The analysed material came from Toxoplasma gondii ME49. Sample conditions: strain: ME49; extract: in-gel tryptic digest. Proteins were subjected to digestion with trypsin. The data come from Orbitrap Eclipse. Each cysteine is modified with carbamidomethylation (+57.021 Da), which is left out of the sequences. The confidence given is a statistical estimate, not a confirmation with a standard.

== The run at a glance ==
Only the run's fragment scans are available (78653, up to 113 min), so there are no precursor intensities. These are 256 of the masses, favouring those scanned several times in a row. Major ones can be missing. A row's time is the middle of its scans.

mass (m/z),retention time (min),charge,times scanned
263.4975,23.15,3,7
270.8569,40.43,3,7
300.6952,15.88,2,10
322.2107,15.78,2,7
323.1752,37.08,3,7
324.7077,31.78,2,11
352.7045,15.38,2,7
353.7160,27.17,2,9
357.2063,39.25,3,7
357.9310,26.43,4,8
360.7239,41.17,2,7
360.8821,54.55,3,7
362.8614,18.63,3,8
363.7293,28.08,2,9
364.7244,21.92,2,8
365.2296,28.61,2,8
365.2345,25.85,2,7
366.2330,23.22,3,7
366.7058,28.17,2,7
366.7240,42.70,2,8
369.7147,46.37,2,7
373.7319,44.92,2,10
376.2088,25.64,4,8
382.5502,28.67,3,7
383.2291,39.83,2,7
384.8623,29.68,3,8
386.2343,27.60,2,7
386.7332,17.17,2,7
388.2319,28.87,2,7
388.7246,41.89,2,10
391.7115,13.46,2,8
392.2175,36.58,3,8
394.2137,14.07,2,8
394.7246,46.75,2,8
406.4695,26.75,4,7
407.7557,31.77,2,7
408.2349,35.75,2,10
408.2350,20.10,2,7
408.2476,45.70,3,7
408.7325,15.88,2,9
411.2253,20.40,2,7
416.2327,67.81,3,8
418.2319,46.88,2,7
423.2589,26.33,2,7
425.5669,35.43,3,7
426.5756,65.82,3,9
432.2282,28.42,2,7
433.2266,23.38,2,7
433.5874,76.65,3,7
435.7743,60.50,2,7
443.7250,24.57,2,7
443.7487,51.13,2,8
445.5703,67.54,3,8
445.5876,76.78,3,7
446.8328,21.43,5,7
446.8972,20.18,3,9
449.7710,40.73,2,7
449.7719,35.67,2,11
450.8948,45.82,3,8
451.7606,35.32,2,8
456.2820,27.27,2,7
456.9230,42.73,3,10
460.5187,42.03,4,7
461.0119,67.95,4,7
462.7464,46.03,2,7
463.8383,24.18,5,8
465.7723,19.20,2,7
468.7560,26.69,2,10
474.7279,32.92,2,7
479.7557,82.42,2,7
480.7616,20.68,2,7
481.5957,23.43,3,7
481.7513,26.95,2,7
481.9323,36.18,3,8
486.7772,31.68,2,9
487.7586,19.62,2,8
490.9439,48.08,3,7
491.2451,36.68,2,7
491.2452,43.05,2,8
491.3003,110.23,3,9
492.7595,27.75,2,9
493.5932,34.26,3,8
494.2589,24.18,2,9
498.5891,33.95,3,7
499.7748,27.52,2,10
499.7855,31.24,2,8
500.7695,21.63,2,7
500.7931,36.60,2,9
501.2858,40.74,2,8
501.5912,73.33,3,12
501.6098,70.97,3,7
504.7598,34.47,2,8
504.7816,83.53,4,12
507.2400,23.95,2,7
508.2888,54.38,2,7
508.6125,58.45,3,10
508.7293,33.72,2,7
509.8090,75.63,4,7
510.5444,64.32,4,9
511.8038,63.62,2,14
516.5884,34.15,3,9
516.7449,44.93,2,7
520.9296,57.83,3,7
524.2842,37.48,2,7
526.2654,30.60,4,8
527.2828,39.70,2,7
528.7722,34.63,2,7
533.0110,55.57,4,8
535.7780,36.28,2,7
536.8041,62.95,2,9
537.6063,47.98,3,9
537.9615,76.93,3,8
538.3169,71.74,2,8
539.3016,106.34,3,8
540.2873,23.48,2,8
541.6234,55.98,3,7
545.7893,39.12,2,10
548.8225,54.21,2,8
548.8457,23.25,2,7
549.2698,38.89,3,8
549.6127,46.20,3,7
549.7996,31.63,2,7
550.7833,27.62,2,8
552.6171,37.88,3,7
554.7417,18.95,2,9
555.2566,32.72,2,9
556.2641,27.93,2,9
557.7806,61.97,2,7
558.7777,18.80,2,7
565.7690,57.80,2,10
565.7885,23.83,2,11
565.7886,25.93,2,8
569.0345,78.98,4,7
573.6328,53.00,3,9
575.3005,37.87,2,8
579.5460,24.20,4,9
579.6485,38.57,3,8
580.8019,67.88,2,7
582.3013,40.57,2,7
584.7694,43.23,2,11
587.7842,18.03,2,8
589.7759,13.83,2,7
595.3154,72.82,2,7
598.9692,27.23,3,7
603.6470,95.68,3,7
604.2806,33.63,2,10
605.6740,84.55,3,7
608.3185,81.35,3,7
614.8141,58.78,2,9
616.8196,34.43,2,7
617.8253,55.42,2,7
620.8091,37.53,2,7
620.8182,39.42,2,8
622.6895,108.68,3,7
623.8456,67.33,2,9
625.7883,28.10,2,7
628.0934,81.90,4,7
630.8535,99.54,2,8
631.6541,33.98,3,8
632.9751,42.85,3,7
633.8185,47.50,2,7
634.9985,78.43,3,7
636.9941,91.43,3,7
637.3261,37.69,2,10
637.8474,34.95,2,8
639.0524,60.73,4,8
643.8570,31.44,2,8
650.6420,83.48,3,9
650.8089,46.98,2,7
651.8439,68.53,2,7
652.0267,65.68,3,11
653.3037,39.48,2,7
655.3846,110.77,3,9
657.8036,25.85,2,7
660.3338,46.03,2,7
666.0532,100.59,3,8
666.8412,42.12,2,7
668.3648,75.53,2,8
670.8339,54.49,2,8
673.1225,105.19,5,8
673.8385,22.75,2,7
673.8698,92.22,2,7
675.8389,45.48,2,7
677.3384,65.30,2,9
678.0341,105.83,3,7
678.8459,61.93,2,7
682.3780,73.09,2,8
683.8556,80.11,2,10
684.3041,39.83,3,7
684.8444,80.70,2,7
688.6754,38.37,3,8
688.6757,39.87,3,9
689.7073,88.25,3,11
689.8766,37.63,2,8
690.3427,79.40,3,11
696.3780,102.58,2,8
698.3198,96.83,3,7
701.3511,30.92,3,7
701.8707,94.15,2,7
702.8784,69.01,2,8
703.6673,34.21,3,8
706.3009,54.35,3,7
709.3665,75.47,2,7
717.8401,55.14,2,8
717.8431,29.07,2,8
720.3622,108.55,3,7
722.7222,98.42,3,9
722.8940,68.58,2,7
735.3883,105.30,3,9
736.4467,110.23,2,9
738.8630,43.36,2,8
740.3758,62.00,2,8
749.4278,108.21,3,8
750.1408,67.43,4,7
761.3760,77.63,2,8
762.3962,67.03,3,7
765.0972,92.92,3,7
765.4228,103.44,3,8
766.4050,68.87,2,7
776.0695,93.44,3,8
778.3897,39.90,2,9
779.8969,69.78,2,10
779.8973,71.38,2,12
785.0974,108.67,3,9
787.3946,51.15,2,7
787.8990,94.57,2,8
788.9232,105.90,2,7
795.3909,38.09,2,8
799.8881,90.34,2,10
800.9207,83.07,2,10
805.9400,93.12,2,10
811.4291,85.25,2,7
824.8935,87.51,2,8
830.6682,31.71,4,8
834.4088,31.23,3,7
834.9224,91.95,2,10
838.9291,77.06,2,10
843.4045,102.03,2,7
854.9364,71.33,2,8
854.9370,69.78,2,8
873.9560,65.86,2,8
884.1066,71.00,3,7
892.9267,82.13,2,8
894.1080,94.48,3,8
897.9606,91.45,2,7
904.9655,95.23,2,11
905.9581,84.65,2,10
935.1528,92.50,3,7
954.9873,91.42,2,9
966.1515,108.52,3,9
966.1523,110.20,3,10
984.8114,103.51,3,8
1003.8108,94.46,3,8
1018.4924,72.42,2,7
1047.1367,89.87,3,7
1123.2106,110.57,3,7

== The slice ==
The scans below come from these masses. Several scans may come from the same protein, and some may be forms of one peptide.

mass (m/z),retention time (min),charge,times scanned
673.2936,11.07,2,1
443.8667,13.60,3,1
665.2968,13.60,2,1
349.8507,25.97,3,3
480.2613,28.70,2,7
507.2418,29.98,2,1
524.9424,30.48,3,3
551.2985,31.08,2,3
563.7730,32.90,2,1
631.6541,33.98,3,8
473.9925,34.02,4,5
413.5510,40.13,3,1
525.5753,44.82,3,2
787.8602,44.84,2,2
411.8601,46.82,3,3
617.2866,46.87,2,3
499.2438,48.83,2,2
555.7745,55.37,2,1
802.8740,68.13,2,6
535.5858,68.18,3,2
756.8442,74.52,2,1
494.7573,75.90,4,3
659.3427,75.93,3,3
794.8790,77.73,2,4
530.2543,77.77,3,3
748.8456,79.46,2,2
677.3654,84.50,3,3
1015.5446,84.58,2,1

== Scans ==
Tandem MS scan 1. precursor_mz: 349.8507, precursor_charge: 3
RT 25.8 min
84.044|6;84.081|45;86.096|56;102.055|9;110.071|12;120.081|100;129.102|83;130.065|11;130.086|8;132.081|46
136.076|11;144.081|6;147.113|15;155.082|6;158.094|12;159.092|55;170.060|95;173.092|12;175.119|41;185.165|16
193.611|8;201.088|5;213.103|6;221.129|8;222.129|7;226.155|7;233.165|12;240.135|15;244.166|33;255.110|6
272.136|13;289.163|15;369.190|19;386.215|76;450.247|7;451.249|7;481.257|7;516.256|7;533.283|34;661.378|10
Fragment ions:
mz,ion
175.12,y1 +R
289.16,y2 +N
386.22,y3 +P
193.61,y3++
533.28,y4 +F
661.38,y5 +K
221.13,y5+++
158.09,y1-NH3
272.14,y2-NH3
369.19,y3-NH3
516.26,y4-NH3
173.09,internal-AE-CO
201.09,internal-AE
84.04,imm(E-H2O)
84.08,imm(K-NH3)
102.06,imm(E)
120.08,imm(F)
159.09,imm(W)
Call: WAEKFPNR, near certain

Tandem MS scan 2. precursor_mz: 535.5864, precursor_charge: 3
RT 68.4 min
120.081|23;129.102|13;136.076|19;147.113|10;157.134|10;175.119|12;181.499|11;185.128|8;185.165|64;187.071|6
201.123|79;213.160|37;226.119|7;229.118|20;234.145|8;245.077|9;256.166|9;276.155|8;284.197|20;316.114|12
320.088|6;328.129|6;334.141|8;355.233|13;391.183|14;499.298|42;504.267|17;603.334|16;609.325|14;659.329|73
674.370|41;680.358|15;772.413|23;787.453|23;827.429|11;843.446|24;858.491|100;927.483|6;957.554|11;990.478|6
Fragment ions:
mz,ion
175.12,y1 +R
499.30,y4 +PQV
659.33,y5 +C
772.41,y6 +I
843.45,y7 +A
990.48,y8 +M[+15.9949]
229.12,b2 +DI
201.12,a2
316.11,internal-ADE
Call: DIADEAM[+15.9949]AICPQVR, near certain

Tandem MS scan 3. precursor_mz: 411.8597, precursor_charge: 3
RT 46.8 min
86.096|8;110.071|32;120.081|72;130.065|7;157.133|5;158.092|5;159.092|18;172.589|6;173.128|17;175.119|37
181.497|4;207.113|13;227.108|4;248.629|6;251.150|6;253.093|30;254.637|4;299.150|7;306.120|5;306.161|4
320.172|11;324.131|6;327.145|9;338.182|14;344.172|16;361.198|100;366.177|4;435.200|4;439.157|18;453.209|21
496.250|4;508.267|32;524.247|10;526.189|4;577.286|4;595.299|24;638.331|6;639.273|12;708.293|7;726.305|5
Fragment ions:
mz,ion
175.12,y1 +R
361.20,y2 +W
508.27,y3 +F
254.64,y3++
595.30,y4 +S
338.18,b3 +SLH
453.21,b4 +D
227.11,b4++
524.25,b5 +A
639.27,b6 +D
726.31,b7 +S
158.09,y1-NH3
344.17,y2-NH3
172.59,y2-NH3++
577.29,y4-H2O
320.17,b3-H2O
435.20,b4-H2O
708.29,b7-H2O
173.13,a2
496.25,a5
251.15,internal-LH
253.09,internal-HD
324.13,internal-HDA
366.18,internal-LHD
439.16,internal-HDAD
86.10,imm(L/I)
110.07,imm(H)
120.08,imm(F)
159.09,imm(W)
Call: SLHDADSFWR, near certain

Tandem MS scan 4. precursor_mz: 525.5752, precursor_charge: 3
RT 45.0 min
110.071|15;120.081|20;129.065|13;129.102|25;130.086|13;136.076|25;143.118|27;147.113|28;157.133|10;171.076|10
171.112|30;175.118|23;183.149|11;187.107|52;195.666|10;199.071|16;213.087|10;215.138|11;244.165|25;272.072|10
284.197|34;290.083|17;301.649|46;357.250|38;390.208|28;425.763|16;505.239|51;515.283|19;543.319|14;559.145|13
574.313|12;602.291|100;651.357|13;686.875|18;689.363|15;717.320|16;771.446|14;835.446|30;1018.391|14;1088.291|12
Fragment ions:
mz,ion
175.12,y1 +R
390.21,y3 +QS
505.24,y4 +D
602.29,y5 +P
301.65,y5++
717.32,y6 +D
1018.39,y9 +EGD
171.11,b2 +VA
284.20,b3 +L
143.12,a2
213.09,internal-DP
272.07,internal-CE-H2O
290.08,internal-CE
Call: VALICEGDDPDQSR, near certain

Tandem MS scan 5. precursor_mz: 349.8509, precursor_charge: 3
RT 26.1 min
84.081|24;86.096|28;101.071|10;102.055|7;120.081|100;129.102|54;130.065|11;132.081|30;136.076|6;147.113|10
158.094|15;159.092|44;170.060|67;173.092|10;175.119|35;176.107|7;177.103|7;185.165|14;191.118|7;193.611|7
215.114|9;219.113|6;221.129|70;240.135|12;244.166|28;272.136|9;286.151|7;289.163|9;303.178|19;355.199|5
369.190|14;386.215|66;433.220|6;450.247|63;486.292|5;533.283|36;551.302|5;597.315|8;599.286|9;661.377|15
The same precursor as scan 1 and at about the same time. Recurring here: that scan's y1, y2, y3, y3++, y4 and y5.
Fragment ions:
mz,ion
175.12,y1 +R
289.16,y2 +N
386.22,y3 +P
193.61,y3++
533.28,y4 +F
661.38,y5 +K
158.09,y1-NH3
272.14,y2-NH3
369.19,y3-NH3
84.08,imm(K-NH3)
102.06,imm(E)
120.08,imm(F)
159.09,imm(W)
Call: WAEKFPNR, near certain

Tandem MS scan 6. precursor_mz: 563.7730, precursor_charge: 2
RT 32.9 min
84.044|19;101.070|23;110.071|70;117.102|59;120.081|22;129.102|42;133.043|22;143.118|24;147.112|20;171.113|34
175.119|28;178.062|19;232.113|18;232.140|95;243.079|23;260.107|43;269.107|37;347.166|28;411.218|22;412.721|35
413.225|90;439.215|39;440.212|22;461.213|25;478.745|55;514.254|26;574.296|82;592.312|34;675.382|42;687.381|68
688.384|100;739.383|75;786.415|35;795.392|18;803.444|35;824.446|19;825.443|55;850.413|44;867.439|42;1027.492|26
Fragment ions:
mz,ion
147.11,y1 +K
592.31,y5
739.38,y6 +F
867.44,y7 +Q
260.11,b2 +VC
129.10,y1-H2O
675.38,y6-CH4SO
803.44,y7-CH4SO
850.41,y7-NH3
232.11,a2
84.04,imm(Q-NH3)
101.07,imm(Q)
120.08,imm(F)
133.04,imm(C(cam))
Call: VCQFANM[+15.9949]LK, near certain

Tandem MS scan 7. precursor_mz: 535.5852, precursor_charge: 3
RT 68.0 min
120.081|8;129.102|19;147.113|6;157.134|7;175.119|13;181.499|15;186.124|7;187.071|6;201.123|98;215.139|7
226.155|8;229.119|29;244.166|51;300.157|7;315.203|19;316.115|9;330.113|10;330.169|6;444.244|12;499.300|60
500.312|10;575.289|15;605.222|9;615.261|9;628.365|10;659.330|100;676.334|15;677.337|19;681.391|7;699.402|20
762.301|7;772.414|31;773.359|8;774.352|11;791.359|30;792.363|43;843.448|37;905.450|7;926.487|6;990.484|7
The same precursor as scan 2 and at about the same time. The peaks in common include scan 2's b2, y1, y4, y5, y6, y7 and y8.
Fragment ions:
mz,ion
175.12,y1 +R
499.30,y4 +PQV
659.33,y5 +C
330.17,y5++
772.41,y6 +I
843.45,y7 +A
990.48,y8 +M[+15.9949]
229.12,b2 +DI
300.16,b3 +A
615.26,b6 +DEA
762.30,b7 +M[+15.9949]
926.49,y8-CH4SO
201.12,a2
187.07,internal-AD
316.12,internal-ADE
Call: DIADEAM[+15.9949]AICPQVR, near certain
Another precursor seems to contribute: GKTLVEALDTMEAPK/3 at m/z 534.95, with y1 147.11, b2 186.12, y2 244.17, y3 315.20, y4 444.24, y5 575.29, b6 628.37, y6 676.33, b7 699.40, y7 791.36

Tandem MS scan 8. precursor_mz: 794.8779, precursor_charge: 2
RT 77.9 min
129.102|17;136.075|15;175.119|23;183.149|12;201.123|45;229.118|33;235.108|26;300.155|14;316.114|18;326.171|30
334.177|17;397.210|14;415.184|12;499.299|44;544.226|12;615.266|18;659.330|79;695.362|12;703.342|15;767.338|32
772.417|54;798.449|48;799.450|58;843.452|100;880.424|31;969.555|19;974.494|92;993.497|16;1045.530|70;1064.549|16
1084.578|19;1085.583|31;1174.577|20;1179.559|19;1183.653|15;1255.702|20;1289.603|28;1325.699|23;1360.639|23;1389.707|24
Relative to scan 7, this peptide measures about 15.99 Da lighter. Recurring here: scan 7's b2, b3, b6, y1, y4, y5, y6 and y7. Shifted by that mass: scan 7's y8 to 974.49.
Fragment ions:
mz,ion
175.12,y1 +R
499.30,y4 +PQV
659.33,y5 +C
772.42,y6 +I
843.45,y7 +A
974.49,y8 +M
1045.53,y9 +A
1174.58,y10 +E
1289.60,y11 +D
1360.64,y12 +A
229.12,b2 +DI
300.16,b3 +A
415.18,b4 +D
544.23,b5 +E
615.27,b6 +A
201.12,a2
316.11,internal-ADE
Call: DIADEAMAICPQVR, near certain

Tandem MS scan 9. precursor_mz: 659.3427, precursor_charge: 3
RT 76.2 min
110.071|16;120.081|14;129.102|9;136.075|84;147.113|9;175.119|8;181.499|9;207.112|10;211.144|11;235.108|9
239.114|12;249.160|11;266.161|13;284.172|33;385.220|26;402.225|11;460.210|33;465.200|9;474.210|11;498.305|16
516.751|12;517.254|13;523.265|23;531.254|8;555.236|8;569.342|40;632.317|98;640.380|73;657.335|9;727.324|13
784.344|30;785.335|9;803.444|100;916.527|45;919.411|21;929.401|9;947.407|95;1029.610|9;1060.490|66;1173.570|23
Fragment ions:
mz,ion
147.11,y1 +K
284.17,y2 +H
385.22,y3 +T
498.31,y4 +L
569.34,y5 +A
640.38,y6 +A
803.44,y7 +Y
402.23,y7++
916.53,y8 +L
1029.61,y9 +L
555.24,b5
727.32,b7 +TA
784.34,b8 +G
947.41,b9 +Y
474.21,b9++
1060.49,b10 +L
1173.57,b11 +L
129.10,y1-H2O
266.16,y2-H2O
929.40,b9-H2O
465.20,b9-H2O++
919.41,a9
207.11,internal-YA-CO
235.11,internal-YA
239.11,internal-TH
110.07,imm(H)
136.08,imm(Y)
Call: GLCHSTAGYLLYAALTHK, near certain

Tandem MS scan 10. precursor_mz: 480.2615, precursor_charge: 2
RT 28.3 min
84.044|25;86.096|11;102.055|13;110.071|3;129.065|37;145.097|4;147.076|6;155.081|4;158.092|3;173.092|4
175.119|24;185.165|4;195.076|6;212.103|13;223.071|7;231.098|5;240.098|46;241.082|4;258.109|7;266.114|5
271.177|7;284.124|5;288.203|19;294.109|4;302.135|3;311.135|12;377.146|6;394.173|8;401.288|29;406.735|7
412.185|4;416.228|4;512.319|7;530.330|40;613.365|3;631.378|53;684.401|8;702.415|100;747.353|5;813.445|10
Fragment ions:
mz,ion
175.12,y1 +R
288.20,y2 +L
401.29,y3 +I
530.33,y4 +E
631.38,y5 +T
702.42,y6 +A
258.11,b2 +EQ
158.09,y1-NH3
271.18,y2-NH3
512.32,y4-H2O
613.37,y5-H2O
684.40,y6-H2O
813.45,y7-NH3
406.74,y7-H2O++
240.10,b2-H2O
241.08,b2-NH3
311.14,b3-H2O
412.19,b4-H2O
102.06,a1
145.10,internal-AT-CO
155.08,internal-AT-H2O
173.09,internal-AT
231.10,internal-TE
284.12,internal-ATE-H2O
302.14,internal-ATE
84.04,imm(E-H2O)
86.10,imm(L/I)
Call: EQATEILR, near certain

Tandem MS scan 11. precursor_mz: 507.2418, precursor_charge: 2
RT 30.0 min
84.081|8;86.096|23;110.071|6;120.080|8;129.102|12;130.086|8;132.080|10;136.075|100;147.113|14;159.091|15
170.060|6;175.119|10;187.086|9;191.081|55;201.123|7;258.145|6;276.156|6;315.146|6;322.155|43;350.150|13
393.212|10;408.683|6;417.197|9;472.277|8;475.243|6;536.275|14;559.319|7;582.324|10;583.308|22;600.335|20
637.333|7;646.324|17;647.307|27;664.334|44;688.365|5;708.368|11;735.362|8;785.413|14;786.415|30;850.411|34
Fragment ions:
mz,ion
147.11,y1 +K
276.16,y2 +E
536.28,y4 +M[+15.9949]I
664.33,y5 +Q
850.41,y6 +W
350.15,b2 +YW
129.10,y1-H2O
130.09,y1-NH3
258.15,y2-H2O
472.28,y4-CH4SO
600.34,y5-CH4SO
646.32,y5-H2O
647.31,y5-NH3
786.42,y6-CH4SO
417.20,y6-NH3++
322.16,a2
475.24,p-CH4SO++
315.15,internal-WQ
84.08,imm(K-NH3)
86.10,imm(L/I)
136.08,imm(Y)
159.09,imm(W)
Call: YWQM[+15.9949]IEK, near certain

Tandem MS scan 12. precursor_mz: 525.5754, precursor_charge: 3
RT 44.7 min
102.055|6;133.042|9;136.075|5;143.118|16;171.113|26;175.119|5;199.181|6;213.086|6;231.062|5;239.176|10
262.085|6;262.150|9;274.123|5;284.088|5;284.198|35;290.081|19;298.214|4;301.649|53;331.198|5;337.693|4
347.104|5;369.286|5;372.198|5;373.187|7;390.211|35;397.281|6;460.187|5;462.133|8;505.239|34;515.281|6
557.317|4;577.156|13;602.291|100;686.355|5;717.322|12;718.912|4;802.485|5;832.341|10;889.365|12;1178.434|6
The same precursor as scan 4 and at about the same time. Shared peaks include scan 4's b2, b3, y1, y3, y4, y5, y5++ and y6.
Fragment ions:
mz,ion
175.12,y1 +R
262.15,y2 +S
390.21,y3 +Q
505.24,y4 +D
602.29,y5 +P
301.65,y5++
717.32,y6 +D
832.34,y7 +D
889.37,y8 +G
1178.43,y10 +CE
171.11,b2 +VA
284.20,b3 +L
397.28,b4 +I
557.32,b5 +C
686.36,b6 +E
372.20,y3-H2O
373.19,y3-NH3
143.12,a2
369.29,a4
213.09,internal-DP
231.06,internal-DD
262.09,internal-CE-CO
274.12,internal-IC
290.08,internal-CE
298.21,internal-ALI
347.10,internal-CEG
460.19,internal-ICEG
462.13,internal-CEGD
102.06,imm(E)
133.04,imm(C(cam))
Call: VALICEGDDPDQSR, near certain

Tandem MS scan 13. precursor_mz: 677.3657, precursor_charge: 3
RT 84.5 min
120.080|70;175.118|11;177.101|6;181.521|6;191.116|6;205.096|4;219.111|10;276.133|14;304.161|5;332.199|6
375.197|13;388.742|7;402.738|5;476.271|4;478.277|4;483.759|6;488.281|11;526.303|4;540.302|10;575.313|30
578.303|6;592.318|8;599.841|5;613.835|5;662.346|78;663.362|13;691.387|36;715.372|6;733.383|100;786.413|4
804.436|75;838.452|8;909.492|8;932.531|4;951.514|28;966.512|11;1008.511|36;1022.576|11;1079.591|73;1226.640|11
Fragment ions:
mz,ion
175.12,y1 +R
304.16,y2 +E
375.20,y3 +A
488.28,y4 +L
575.31,y5 +S
662.35,y6 +S
733.38,y7 +A
1008.51,y10 +GFA
478.28,b5
592.32,b6 +N
691.39,b7 +V
402.74,b8++ +I
476.27,b9++ +F
1022.58,b10 +A
1079.59,b11 +G
540.30,b11++
613.84,b12++ +F
715.37,y7-H2O
786.41,y8-H2O
177.10,internal-GF-CO
191.12,internal-FA-CO
205.10,internal-GF
219.11,internal-FA
276.13,internal-FAG
120.08,imm(F)
Call: IGAVHNVIFAGFAASSLAER, near certain

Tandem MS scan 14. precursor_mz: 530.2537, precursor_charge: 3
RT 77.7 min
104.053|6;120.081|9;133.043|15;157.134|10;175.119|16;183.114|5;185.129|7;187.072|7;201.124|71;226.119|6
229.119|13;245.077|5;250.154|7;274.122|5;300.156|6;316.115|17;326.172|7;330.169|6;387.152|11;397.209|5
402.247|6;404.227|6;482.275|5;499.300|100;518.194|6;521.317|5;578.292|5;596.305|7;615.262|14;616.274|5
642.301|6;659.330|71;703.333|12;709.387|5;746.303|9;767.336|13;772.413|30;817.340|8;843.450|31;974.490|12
The same neutral mass as scan 8, at another charge and at about the same time. Recurring here: scan 8's b3, b6, y1, y4, y5, y6, y7 and y8.
Fragment ions:
mz,ion
175.12,y1 +R
402.25,y3 +QV
499.30,y4 +P
250.15,y4++
659.33,y5 +C
330.17,y5++
772.41,y6 +I
843.45,y7 +A
974.49,y8 +M
229.12,b2 +DI
300.16,b3 +A
615.26,b6 +DEA
746.30,b7 +M
817.34,b8 +A
482.28,y4-NH3
642.30,y5-NH3
201.12,a2
157.13,internal-IA-CO
185.13,internal-IA
187.07,internal-AD
226.12,internal-PQ
245.08,internal-DE
274.12,internal-IC
316.12,internal-ADE
387.15,internal-ADEA
104.05,imm(M)
133.04,imm(C(cam))
Call: DIADEAMAICPQVR, near certain

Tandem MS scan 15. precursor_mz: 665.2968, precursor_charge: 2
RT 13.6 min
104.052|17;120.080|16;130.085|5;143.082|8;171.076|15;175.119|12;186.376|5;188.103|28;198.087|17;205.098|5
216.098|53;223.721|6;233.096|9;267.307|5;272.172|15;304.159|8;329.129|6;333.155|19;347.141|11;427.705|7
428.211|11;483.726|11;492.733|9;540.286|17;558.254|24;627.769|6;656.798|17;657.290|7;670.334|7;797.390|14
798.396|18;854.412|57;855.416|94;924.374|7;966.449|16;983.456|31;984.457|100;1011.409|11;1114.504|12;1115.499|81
Fragment ions:
mz,ion
175.12,y1 +R
304.16,y2 +E
540.29,y4 +HV
797.39,y7 +GAE
854.41,y8 +G
427.71,y8++
983.46,y9 +E
1114.50,y10 +M
216.10,b2 +NT
347.14,b3 +M
483.73,y9-NH3++
198.09,b2-H2O
329.13,b3-H2O
188.10,a2
104.05,imm(M)
Call: NTMEGGAEHVER, near certain

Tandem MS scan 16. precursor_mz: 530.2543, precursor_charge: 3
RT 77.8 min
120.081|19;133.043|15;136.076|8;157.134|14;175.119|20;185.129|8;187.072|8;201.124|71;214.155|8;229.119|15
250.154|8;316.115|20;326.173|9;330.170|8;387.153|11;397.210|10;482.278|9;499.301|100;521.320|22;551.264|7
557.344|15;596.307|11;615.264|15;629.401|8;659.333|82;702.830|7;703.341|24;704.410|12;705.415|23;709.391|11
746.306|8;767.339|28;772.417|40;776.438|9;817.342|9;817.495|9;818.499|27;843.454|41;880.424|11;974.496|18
Same neutral mass as scan 8, at another charge and at about the same time. Shared peaks include that scan's b2, b6, y1, y4, y5, y6, y7 and y8.
Fragment ions:
mz,ion
175.12,y1 +R
499.30,y4 +PQV
250.15,y4++
659.33,y5 +C
330.17,y5++
772.42,y6 +I
843.45,y7 +A
974.50,y8 +M
229.12,b2 +DI
615.26,b6
746.31,b7 +M
817.34,b8 +A
482.28,y4-NH3
201.12,a2
157.13,internal-IA-CO
185.13,internal-IA
187.07,internal-AD
316.12,internal-ADE
387.15,internal-ADEA
133.04,imm(C(cam))
Call: DIADEAMAICPQVR, near certain

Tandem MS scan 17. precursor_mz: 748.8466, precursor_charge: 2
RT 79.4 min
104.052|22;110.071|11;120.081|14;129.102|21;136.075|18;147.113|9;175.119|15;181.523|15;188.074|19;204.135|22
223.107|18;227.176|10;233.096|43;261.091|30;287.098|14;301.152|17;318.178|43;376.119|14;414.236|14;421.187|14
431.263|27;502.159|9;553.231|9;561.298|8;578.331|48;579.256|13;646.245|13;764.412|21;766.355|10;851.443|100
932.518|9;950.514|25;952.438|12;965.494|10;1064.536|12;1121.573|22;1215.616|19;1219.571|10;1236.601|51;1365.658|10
Fragment ions:
mz,ion
147.11,y1 +K
204.14,y2 +G
318.18,y3 +N
431.26,y4 +L
578.33,y5 +F
764.41,y6 +W
851.44,y7 +S
950.51,y8 +V
1121.57,y10 +GN
561.30,y10++
1236.60,y11 +D
1365.66,y12 +E
261.09,b2 +ME
376.12,b3 +D
646.25,b6 +GNV
129.10,y1-H2O
301.15,y3-NH3
414.24,y4-NH3
1219.57,y11-NH3
233.10,a2
287.10,internal-DGN
421.19,internal-SWF
104.05,imm(M)
120.08,imm(F)
Call: MEDGNVSWFLNGK, near certain

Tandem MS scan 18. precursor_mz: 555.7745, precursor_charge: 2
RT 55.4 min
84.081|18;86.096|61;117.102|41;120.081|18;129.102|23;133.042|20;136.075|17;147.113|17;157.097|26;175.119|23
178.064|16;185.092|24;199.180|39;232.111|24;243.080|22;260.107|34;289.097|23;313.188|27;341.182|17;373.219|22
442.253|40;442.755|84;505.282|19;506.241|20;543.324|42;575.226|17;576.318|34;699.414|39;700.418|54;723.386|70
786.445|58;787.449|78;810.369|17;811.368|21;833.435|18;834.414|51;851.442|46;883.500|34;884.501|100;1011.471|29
Against scan 6, the neutral mass is about 16.00 Da lighter. The peaks in common include that scan's b2 and y1. Moved by the same mass: that scan's y5 to 576.32, y6 to 723.39, y7 to 851.44.
Fragment ions:
mz,ion
147.11,y1 +K
505.28,y4 +NML
576.32,y5 +A
723.39,y6 +F
851.44,y7 +Q
1011.47,y8 +C
506.24,y8++
260.11,b2 +VC
129.10,y1-H2O
834.41,y7-NH3
232.11,a2
84.08,imm(K-NH3)
86.10,imm(L/I)
120.08,imm(F)
133.04,imm(C(cam))
Call: VCQFANMLK, near certain
Another precursor seems to contribute: LLPSGVAVPTR/2 at m/z 555.34, with y1 175.12, y3 373.22, y5 543.32, y7 699.41, y8 786.45, y9 883.50

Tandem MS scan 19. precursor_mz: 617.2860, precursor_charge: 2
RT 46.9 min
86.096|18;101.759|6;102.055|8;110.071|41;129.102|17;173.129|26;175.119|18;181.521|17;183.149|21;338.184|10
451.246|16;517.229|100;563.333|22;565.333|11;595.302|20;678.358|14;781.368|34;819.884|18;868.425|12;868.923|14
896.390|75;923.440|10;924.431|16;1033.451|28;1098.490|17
Same neutral mass as scan 3, in a different charge state and at about the same time. The peaks in common include that scan's b3, y1 and y4.
Fragment ions:
mz,ion
175.12,y1 +R
595.30,y4 +SFW
781.37,y6 +AD
896.39,y7 +D
1033.45,y8 +H
517.23,y8++
338.18,b3 +SLH
173.13,a2
86.10,imm(L/I)
110.07,imm(H)
Call: SLHDADSFWR, near certain

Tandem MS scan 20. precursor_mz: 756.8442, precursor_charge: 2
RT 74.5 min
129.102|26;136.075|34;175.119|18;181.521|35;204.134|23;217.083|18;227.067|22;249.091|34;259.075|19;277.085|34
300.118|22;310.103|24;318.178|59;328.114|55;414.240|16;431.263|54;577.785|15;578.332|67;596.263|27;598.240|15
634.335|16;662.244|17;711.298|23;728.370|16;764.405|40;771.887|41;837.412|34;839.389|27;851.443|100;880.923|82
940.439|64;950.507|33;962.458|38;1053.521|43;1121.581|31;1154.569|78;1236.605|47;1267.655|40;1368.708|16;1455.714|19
Relative to scan 17, this peptide measures about 16.00 Da heavier. Recurring here: scan 17's y3, y4, y5, y6, y7, y8, y10 and y11. Moved by the same mass: that scan's b2 to 277.09, b6 to 662.24.
Fragment ions:
mz,ion
204.13,y2 +GK
318.18,y3 +N
431.26,y4 +L
578.33,y5 +F
764.41,y6 +W
851.44,y7 +S
950.51,y8 +V
1121.58,y10 +GN
1236.61,y11 +D
277.09,b2 +M[+15.9949]E
662.24,b6
129.10,y1-H2O
414.24,y4-NH3
259.08,b2-H2O
328.11,b3-CH4SO
249.09,a2
Call: M[+15.9949]EDGNVSWFLNGK, near certain

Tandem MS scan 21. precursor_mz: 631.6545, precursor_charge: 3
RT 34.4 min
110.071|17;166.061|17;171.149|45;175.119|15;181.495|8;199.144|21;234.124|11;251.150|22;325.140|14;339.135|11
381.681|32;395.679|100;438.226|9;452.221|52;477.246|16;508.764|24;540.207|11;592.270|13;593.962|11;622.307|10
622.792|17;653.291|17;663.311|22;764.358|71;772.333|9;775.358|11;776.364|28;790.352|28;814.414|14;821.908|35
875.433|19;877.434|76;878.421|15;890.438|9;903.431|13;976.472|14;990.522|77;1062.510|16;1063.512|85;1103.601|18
Fragment ions:
mz,ion
175.12,y1 +R
477.25,y4 +QSS
592.27,y5 +D
663.31,y6 +A
764.36,y7 +T
877.43,y8 +I
990.52,y9 +L
1103.60,y10 +I
821.91,y15++
890.44,y16++ +H
593.96,y16+++
251.15,b2 +IH
653.29,b6
790.35,b7 +H
395.68,b7++
903.43,b8 +I
452.22,b8++
508.76,b9++ +L
772.33,b7-H2O
110.07,imm(H)
Call: IHDAESHILITADQSSR, near certain

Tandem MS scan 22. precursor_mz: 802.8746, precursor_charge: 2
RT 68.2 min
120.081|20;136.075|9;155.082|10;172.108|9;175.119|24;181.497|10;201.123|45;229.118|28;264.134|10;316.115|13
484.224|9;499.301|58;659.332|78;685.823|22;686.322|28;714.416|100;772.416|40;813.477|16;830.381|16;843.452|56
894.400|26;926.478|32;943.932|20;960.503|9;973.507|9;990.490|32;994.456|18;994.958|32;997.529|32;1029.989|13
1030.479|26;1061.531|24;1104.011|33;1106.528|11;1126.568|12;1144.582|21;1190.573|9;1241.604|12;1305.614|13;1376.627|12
Same neutral mass as scan 7, in a different charge state and at about the same time. Shared peaks include scan 7's b2, y1, y4, y5, y6, y7 and y8.
Fragment ions:
mz,ion
175.12,y1 +R
499.30,y4 +PQV
659.33,y5 +C
772.42,y6 +I
843.45,y7 +A
990.49,y8 +M[+15.9949]
1061.53,y9 +A
1190.57,y10 +E
1305.61,y11 +D
1376.63,y12 +A
229.12,b2 +DI
997.53,y9-CH4SO
1126.57,y10-CH4SO
1241.60,y11-CH4SO
201.12,a2
316.12,internal-ADE
Call: DIADEAM[+15.9949]AICPQVR, near certain

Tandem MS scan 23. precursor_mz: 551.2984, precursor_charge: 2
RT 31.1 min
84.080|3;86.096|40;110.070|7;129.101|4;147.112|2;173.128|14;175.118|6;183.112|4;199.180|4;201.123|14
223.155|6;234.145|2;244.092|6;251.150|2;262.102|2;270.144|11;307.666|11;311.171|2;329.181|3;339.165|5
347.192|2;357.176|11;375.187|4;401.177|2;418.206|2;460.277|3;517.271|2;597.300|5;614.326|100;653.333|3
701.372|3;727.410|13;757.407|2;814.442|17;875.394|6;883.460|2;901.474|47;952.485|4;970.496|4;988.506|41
Fragment ions:
mz,ion
175.12,y1 +R
418.21,y3 +NE
517.27,y4 +V
614.33,y5 +P
307.67,y5++
727.41,y6 +L
814.44,y7 +S
901.47,y8 +S
988.51,y9 +S
201.12,b2 +IS
375.19,b4 +SS
401.18,y3-NH3
597.30,y5-NH3
883.46,y8-H2O
970.50,y9-H2O
183.11,b2-H2O
270.14,b3-H2O
357.18,b4-H2O
173.13,a2
347.19,a4
244.09,internal-NE
262.10,internal-SSS
311.17,internal-PVN
86.10,imm(L/I)
Call: ISSSLPVNER, near certain

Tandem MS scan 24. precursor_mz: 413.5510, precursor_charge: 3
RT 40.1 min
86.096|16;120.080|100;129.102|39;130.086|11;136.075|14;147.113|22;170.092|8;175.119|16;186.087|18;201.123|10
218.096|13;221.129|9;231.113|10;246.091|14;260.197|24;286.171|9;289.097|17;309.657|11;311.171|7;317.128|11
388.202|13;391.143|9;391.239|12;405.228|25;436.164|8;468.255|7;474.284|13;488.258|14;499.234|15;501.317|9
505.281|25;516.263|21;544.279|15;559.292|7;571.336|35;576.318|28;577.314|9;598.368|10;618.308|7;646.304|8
Relative to scan 18, the neutral mass is about 128.10 Da heavier. The peaks in common include that scan's y1, y4 and y5. Shifted by that mass: scan 18's b2 to 388.20 (b3 here).
Fragment ions:
mz,ion
147.11,y1 +K
260.20,y2 +L
391.24,y3 +M
505.28,y4 +N
576.32,y5 +A
388.20,b3 +KVC
516.26,b4 +Q
129.10,y1-H2O
130.09,y1-NH3
488.26,y4-NH3
559.29,y5-NH3
499.23,b4-NH3
646.30,b5-NH3
186.09,internal-AN
218.10,internal-NM-CO
246.09,internal-NM
289.10,internal-CQ
317.13,internal-ANM
436.16,internal-CQF
86.10,imm(L/I)
120.08,imm(F)
Call: KVCQFANMLK, near certain

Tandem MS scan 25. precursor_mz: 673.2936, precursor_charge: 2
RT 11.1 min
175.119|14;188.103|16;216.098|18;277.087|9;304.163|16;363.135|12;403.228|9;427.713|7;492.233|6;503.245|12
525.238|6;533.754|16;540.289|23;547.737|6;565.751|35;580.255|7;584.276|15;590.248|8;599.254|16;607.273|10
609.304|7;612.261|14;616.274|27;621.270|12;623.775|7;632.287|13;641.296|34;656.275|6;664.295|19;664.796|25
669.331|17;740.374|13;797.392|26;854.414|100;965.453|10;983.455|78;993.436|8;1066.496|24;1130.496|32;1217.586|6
Relative to scan 15, this peptide measures about 15.99 Da heavier. Shared peaks include that scan's b2, y1, y2, y4, y7, y8, y8++ and y9. Moved by the same mass: scan 15's b3 to 363.14, y10 to 1130.50.
Fragment ions:
mz,ion
175.12,y1 +R
304.16,y2 +E
403.23,y3 +V
540.29,y4 +H
669.33,y5 +E
740.37,y6 +A
797.39,y7 +G
854.41,y8 +G
427.71,y8++
983.46,y9 +E
492.23,y9++
1130.50,y10 +M[+15.9949]
565.75,y10++
616.27,y11++ +T
216.10,b2 +NT
363.14,b3 +M[+15.9949]
965.45,y9-H2O
1066.50,y10-CH4SO
533.75,y10-CH4SO++
584.28,y11-CH4SO++
607.27,y11-H2O++
188.10,a2
641.30,p-CH4SO++
664.30,p-H2O++
277.09,internal-M[+15.9949]E
664.80,p-H2O++ isotope
Call: NTM[+15.9949]EGGAEHVER, near certain

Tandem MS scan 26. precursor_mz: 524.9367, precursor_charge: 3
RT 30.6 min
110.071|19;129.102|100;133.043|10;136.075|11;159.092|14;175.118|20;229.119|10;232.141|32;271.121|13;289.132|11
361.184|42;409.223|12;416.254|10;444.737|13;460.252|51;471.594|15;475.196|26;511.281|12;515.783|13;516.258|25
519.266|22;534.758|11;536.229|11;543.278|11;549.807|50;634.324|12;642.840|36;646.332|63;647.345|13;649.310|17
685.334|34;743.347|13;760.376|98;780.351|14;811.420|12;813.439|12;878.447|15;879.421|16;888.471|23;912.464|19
Fragment ions:
mz,ion
175.12,y1 +R
232.14,y2 +G
361.18,y3 +E
460.25,y4 +V
646.33,y5 +W
760.38,y6 +N
888.47,y7 +K
444.74,y7++
549.81,y9++ +PL
642.84,y11++ +GE
471.59,y12+++ +K
289.13,b2 +CK
475.20,b4 +GE
685.33,b6 +PL
813.44,b7 +K
743.35,y6-NH3
634.32,y11-NH3++
271.12,b2-H2O
133.04,a1
519.27,p-NH3+++
229.12,internal-VE
159.09,imm(W)
Call: CKGEPLKNWVEGR, near certain

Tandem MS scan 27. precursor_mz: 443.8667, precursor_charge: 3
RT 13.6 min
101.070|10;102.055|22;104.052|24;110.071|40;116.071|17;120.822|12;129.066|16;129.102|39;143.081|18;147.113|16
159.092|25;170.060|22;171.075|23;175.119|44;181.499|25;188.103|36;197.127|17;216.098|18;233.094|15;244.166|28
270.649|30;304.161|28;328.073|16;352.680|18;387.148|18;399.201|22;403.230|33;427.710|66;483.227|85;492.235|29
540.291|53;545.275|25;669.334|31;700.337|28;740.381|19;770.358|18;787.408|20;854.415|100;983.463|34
Same neutral mass as scan 15, at another charge and at about the same time. Recurring here: that scan's b2, y1, y2, y4, y8, y8++ and y9.
Fragment ions:
mz,ion
175.12,y1 +R
304.16,y2 +E
403.23,y3 +V
540.29,y4 +H
270.65,y4++
669.33,y5 +E
740.38,y6 +A
399.20,y7++ +G
854.42,y8 +G
427.71,y8++
983.46,y9 +E
492.24,y9++
216.10,b2 +NT
483.23,y9-H2O++
188.10,a2
101.07,internal-GA-CO
129.07,internal-GA
233.09,internal-TM
102.06,imm(E)
104.05,imm(M)
110.07,imm(H)
Call: NTMEGGAEHVER, near certain

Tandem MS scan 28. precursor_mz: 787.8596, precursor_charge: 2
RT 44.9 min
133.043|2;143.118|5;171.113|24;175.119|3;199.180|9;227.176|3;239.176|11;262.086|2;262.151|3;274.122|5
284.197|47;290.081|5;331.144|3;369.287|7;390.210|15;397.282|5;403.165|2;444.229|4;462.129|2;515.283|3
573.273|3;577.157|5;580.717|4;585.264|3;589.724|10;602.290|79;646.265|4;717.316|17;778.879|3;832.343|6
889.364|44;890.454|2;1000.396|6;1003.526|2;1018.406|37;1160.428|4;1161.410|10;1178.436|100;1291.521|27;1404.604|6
Same neutral mass as scan 12, at another charge and at about the same time. Shared peaks include that scan's y1, y2, y3, y5, y6, y7, y8 and y10.
Fragment ions:
mz,ion
175.12,y1 +R
262.15,y2 +S
390.21,y3 +Q
602.29,y5 +PD
717.32,y6 +D
832.34,y7 +D
889.36,y8 +G
1018.41,y9 +E
1178.44,y10 +C
589.72,y10++
1291.52,y11 +I
646.27,y11++
1404.60,y12 +L
171.11,b2 +VA
284.20,b3 +L
397.28,b4 +I
585.26,y5-NH3
1000.40,y9-H2O
1160.43,y10-H2O
1161.41,y10-NH3
580.72,y10-H2O++
143.12,a2
369.29,a4
199.18,internal-LI-CO
227.18,internal-LI
262.09,internal-CE-CO
274.12,internal-IC
290.08,internal-CE
403.17,internal-ICE
462.13,internal-CEGD
133.04,imm(C(cam))
Call: VALICEGDDPDQSR, near certain

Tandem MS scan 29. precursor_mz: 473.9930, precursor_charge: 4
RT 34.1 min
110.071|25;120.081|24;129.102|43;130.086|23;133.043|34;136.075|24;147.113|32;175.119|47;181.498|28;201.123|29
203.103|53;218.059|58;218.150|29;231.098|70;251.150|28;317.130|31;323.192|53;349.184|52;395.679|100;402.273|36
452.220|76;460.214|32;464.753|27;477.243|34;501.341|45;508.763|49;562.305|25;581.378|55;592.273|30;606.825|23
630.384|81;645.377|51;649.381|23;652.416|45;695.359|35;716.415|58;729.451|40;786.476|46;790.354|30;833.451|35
The same neutral mass as scan 21, in a different charge state and at about the same time. Recurring here: scan 21's b2, b7, b7++, b8++, b9++, y1, y4 and y5.
Fragment ions:
mz,ion
175.12,y1 +R
349.18,y3 +SS
477.24,y4 +Q
592.27,y5 +D
251.15,b2 +IH
790.35,b7
395.68,b7++
452.22,b8++ +I
508.76,b9++ +L
460.21,y4-NH3
606.83,b11-H2O++
110.07,imm(H)
Call: IHDAESHILITADQSSR, near certain

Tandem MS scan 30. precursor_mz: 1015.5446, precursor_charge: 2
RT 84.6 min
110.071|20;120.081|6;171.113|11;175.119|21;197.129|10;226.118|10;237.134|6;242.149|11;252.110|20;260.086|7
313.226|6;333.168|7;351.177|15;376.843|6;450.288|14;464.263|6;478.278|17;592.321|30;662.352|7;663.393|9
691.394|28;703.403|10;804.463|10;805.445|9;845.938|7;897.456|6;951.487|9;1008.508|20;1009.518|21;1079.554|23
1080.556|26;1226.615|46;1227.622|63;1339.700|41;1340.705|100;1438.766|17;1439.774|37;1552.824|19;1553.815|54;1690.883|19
The same neutral mass as scan 13, at another charge and at about the same time. Recurring here: scan 13's b5, b6, b7, y1, y6 and y10.
Fragment ions:
mz,ion
175.12,y1 +R
662.35,y6
951.49,y9 +FAA
1008.51,y10 +G
1079.55,y11 +A
1226.62,y12 +F
1339.70,y13 +I
1438.77,y14 +V
1552.82,y15 +N
171.11,b2 +IG
242.15,b3 +A
478.28,b5 +VH
592.32,b6 +N
691.39,b7 +V
804.46,b8 +I
663.39,a7
237.13,internal-VH
252.11,internal-HN
351.18,internal-VHN
464.26,internal-HNVI
110.07,imm(H)
120.08,imm(F)
1009.52,y10 isotope
1080.56,y11 isotope
1227.62,y12 isotope
Call: IGAVHNVIFAGFAASSLAER, near certain

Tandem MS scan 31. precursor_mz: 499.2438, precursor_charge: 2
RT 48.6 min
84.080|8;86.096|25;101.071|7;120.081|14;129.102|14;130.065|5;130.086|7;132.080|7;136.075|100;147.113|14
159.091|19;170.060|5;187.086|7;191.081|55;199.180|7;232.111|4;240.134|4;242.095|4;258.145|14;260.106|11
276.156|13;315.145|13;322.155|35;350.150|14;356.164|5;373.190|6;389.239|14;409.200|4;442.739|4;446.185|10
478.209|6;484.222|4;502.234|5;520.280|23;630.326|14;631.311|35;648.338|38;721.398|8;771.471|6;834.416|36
Relative to scan 11, this peptide measures about 16.00 Da lighter. Shared peaks include that scan's b2, y1 and y2. Moved by the same mass: that scan's y4 to 520.28, y5 to 648.34, y6 to 834.42.
Fragment ions:
mz,ion
147.11,y1 +K
276.16,y2 +E
389.24,y3 +I
520.28,y4 +M
648.34,y5 +Q
834.42,y6 +W
350.15,b2 +YW
478.21,b3 +Q
129.10,y1-H2O
130.09,y1-NH3
258.15,y2-H2O
630.33,y5-H2O
631.31,y5-NH3
409.20,y6-NH3++
322.16,a2
232.11,internal-QM-CO
260.11,internal-QM
315.15,internal-WQ
373.19,internal-QMI
446.19,internal-WQM
502.23,internal-QMIE
84.08,imm(K-NH3)
86.10,imm(L/I)
101.07,imm(Q)
136.08,imm(Y)
159.09,imm(W)
Call: YWQMIEK, near certain

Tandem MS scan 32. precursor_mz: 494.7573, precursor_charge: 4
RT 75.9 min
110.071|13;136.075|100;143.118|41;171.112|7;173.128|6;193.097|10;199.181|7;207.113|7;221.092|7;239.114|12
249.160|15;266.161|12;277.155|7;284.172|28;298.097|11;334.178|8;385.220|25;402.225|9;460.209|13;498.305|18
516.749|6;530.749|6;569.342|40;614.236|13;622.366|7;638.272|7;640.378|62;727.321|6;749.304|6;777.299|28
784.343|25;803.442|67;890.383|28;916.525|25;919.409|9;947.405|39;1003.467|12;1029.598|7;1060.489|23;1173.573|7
Same neutral mass as scan 9, at another charge and at about the same time. The peaks in common include scan 9's y2, y3, y4, y5, y6, y7, y7++ and y8.
Fragment ions:
mz,ion
284.17,y2 +HK
385.22,y3 +T
498.31,y4 +L
569.34,y5 +A
640.38,y6 +A
803.44,y7 +Y
402.23,y7++
916.53,y8 +L
171.11,b2 +GL
727.32,b7
784.34,b8 +G
947.41,b9 +Y
1060.49,b10 +L
530.75,b10++
1173.57,b11 +L
266.16,y2-H2O
622.37,y6-H2O
638.27,b6-H2O
143.12,a2
919.41,a9
193.10,internal-GY-CO
221.09,internal-GY
239.11,internal-TH
249.16,internal-YL-CO
277.16,internal-YL
298.10,internal-CH
334.18,internal-GYL
110.07,imm(H)
136.08,imm(Y)
Call: GLCHSTAGYLLYAALTHK, near certain

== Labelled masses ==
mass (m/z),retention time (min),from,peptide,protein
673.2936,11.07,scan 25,NTM[+15.9949]EGGAEHVER,Acetyl-coenzyme A synthetase (A0A125YT21)
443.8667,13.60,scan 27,NTMEGGAEHVER,Acetyl-coenzyme A synthetase (A0A125YT21)
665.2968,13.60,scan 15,NTMEGGAEHVER,Acetyl-coenzyme A synthetase (A0A125YT21)
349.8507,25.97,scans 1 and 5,WAEKFPNR,Acetyl-coenzyme A synthetase (A0A125YT21)
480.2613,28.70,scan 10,EQATEILR,Acetyl-coenzyme A synthetase (A0A125YT21)
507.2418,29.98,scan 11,YWQM[+15.9949]IEK,Acetyl-coenzyme A synthetase (A0A125YT21)
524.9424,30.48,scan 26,CKGEPLKNWVEGR,Acetyl-coenzyme A synthetase (A0A125YT21)
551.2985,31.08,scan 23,ISSSLPVNER,Acetyl-coenzyme A synthetase (A0A125YT21)
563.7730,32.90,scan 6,VCQFANM[+15.9949]LK,Acetyl-coenzyme A synthetase (A0A125YT21)
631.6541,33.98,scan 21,IHDAESHILITADQSSR,Acetyl-coenzyme A synthetase (A0A125YT21)
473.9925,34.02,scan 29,IHDAESHILITADQSSR,Acetyl-coenzyme A synthetase (A0A125YT21)
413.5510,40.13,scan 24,KVCQFANMLK,Acetyl-coenzyme A synthetase (A0A125YT21)
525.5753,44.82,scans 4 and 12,VALICEGDDPDQSR,Acetyl-coenzyme A synthetase (A0A125YT21)
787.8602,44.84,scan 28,VALICEGDDPDQSR,Acetyl-coenzyme A synthetase (A0A125YT21)
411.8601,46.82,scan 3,SLHDADSFWR,Acetyl-coenzyme A synthetase (A0A125YT21)
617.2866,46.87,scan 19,SLHDADSFWR,Acetyl-coenzyme A synthetase (A0A125YT21)
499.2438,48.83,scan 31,YWQMIEK,Acetyl-coenzyme A synthetase (A0A125YT21)
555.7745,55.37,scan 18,VCQFANMLK,Acetyl-coenzyme A synthetase (A0A125YT21)
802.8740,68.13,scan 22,DIADEAM[+15.9949]AICPQVR,Acetyl-coenzyme A synthetase (A0A125YT21)
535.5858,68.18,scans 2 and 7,DIADEAM[+15.9949]AICPQVR,Acetyl-coenzyme A synthetase (A0A125YT21)
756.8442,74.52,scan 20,M[+15.9949]EDGNVSWFLNGK,Acetyl-coenzyme A synthetase (A0A125YT21)
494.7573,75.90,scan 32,GLCHSTAGYLLYAALTHK,Acetyl-coenzyme A synthetase (A0A125YT21)
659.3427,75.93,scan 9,GLCHSTAGYLLYAALTHK,Acetyl-coenzyme A synthetase (A0A125YT21)
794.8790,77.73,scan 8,DIADEAMAICPQVR,Acetyl-coenzyme A synthetase (A0A125YT21)
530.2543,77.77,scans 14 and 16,DIADEAMAICPQVR,Acetyl-coenzyme A synthetase (A0A125YT21)
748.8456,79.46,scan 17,MEDGNVSWFLNGK,Acetyl-coenzyme A synthetase (A0A125YT21)
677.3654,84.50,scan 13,IGAVHNVIFAGFAASSLAER,Acetyl-coenzyme A synthetase (A0A125YT21)
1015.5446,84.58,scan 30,IGAVHNVIFAGFAASSLAER,Acetyl-coenzyme A synthetase (A0A125YT21)

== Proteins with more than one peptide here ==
- Scans 1, 2, 3, 4, 5, 6, 7, 8, 9, 10, 11, 12, 13, 14, 15, 16, 17, 18, 19, 20, 21, 22, 23, 24, 25, 26, 27, 28, 29, 30, 31 and 32: 15 peptides of Acetyl-coenzyme A synthetase (TGME49_266640, A0A125YT21). These scans cover residues 6-17, 54-63, 89-106, 119-131, 142-163, 173-182, 212-248, 257-270, 277-289, 329-346 and 398-404 of its 714 residues.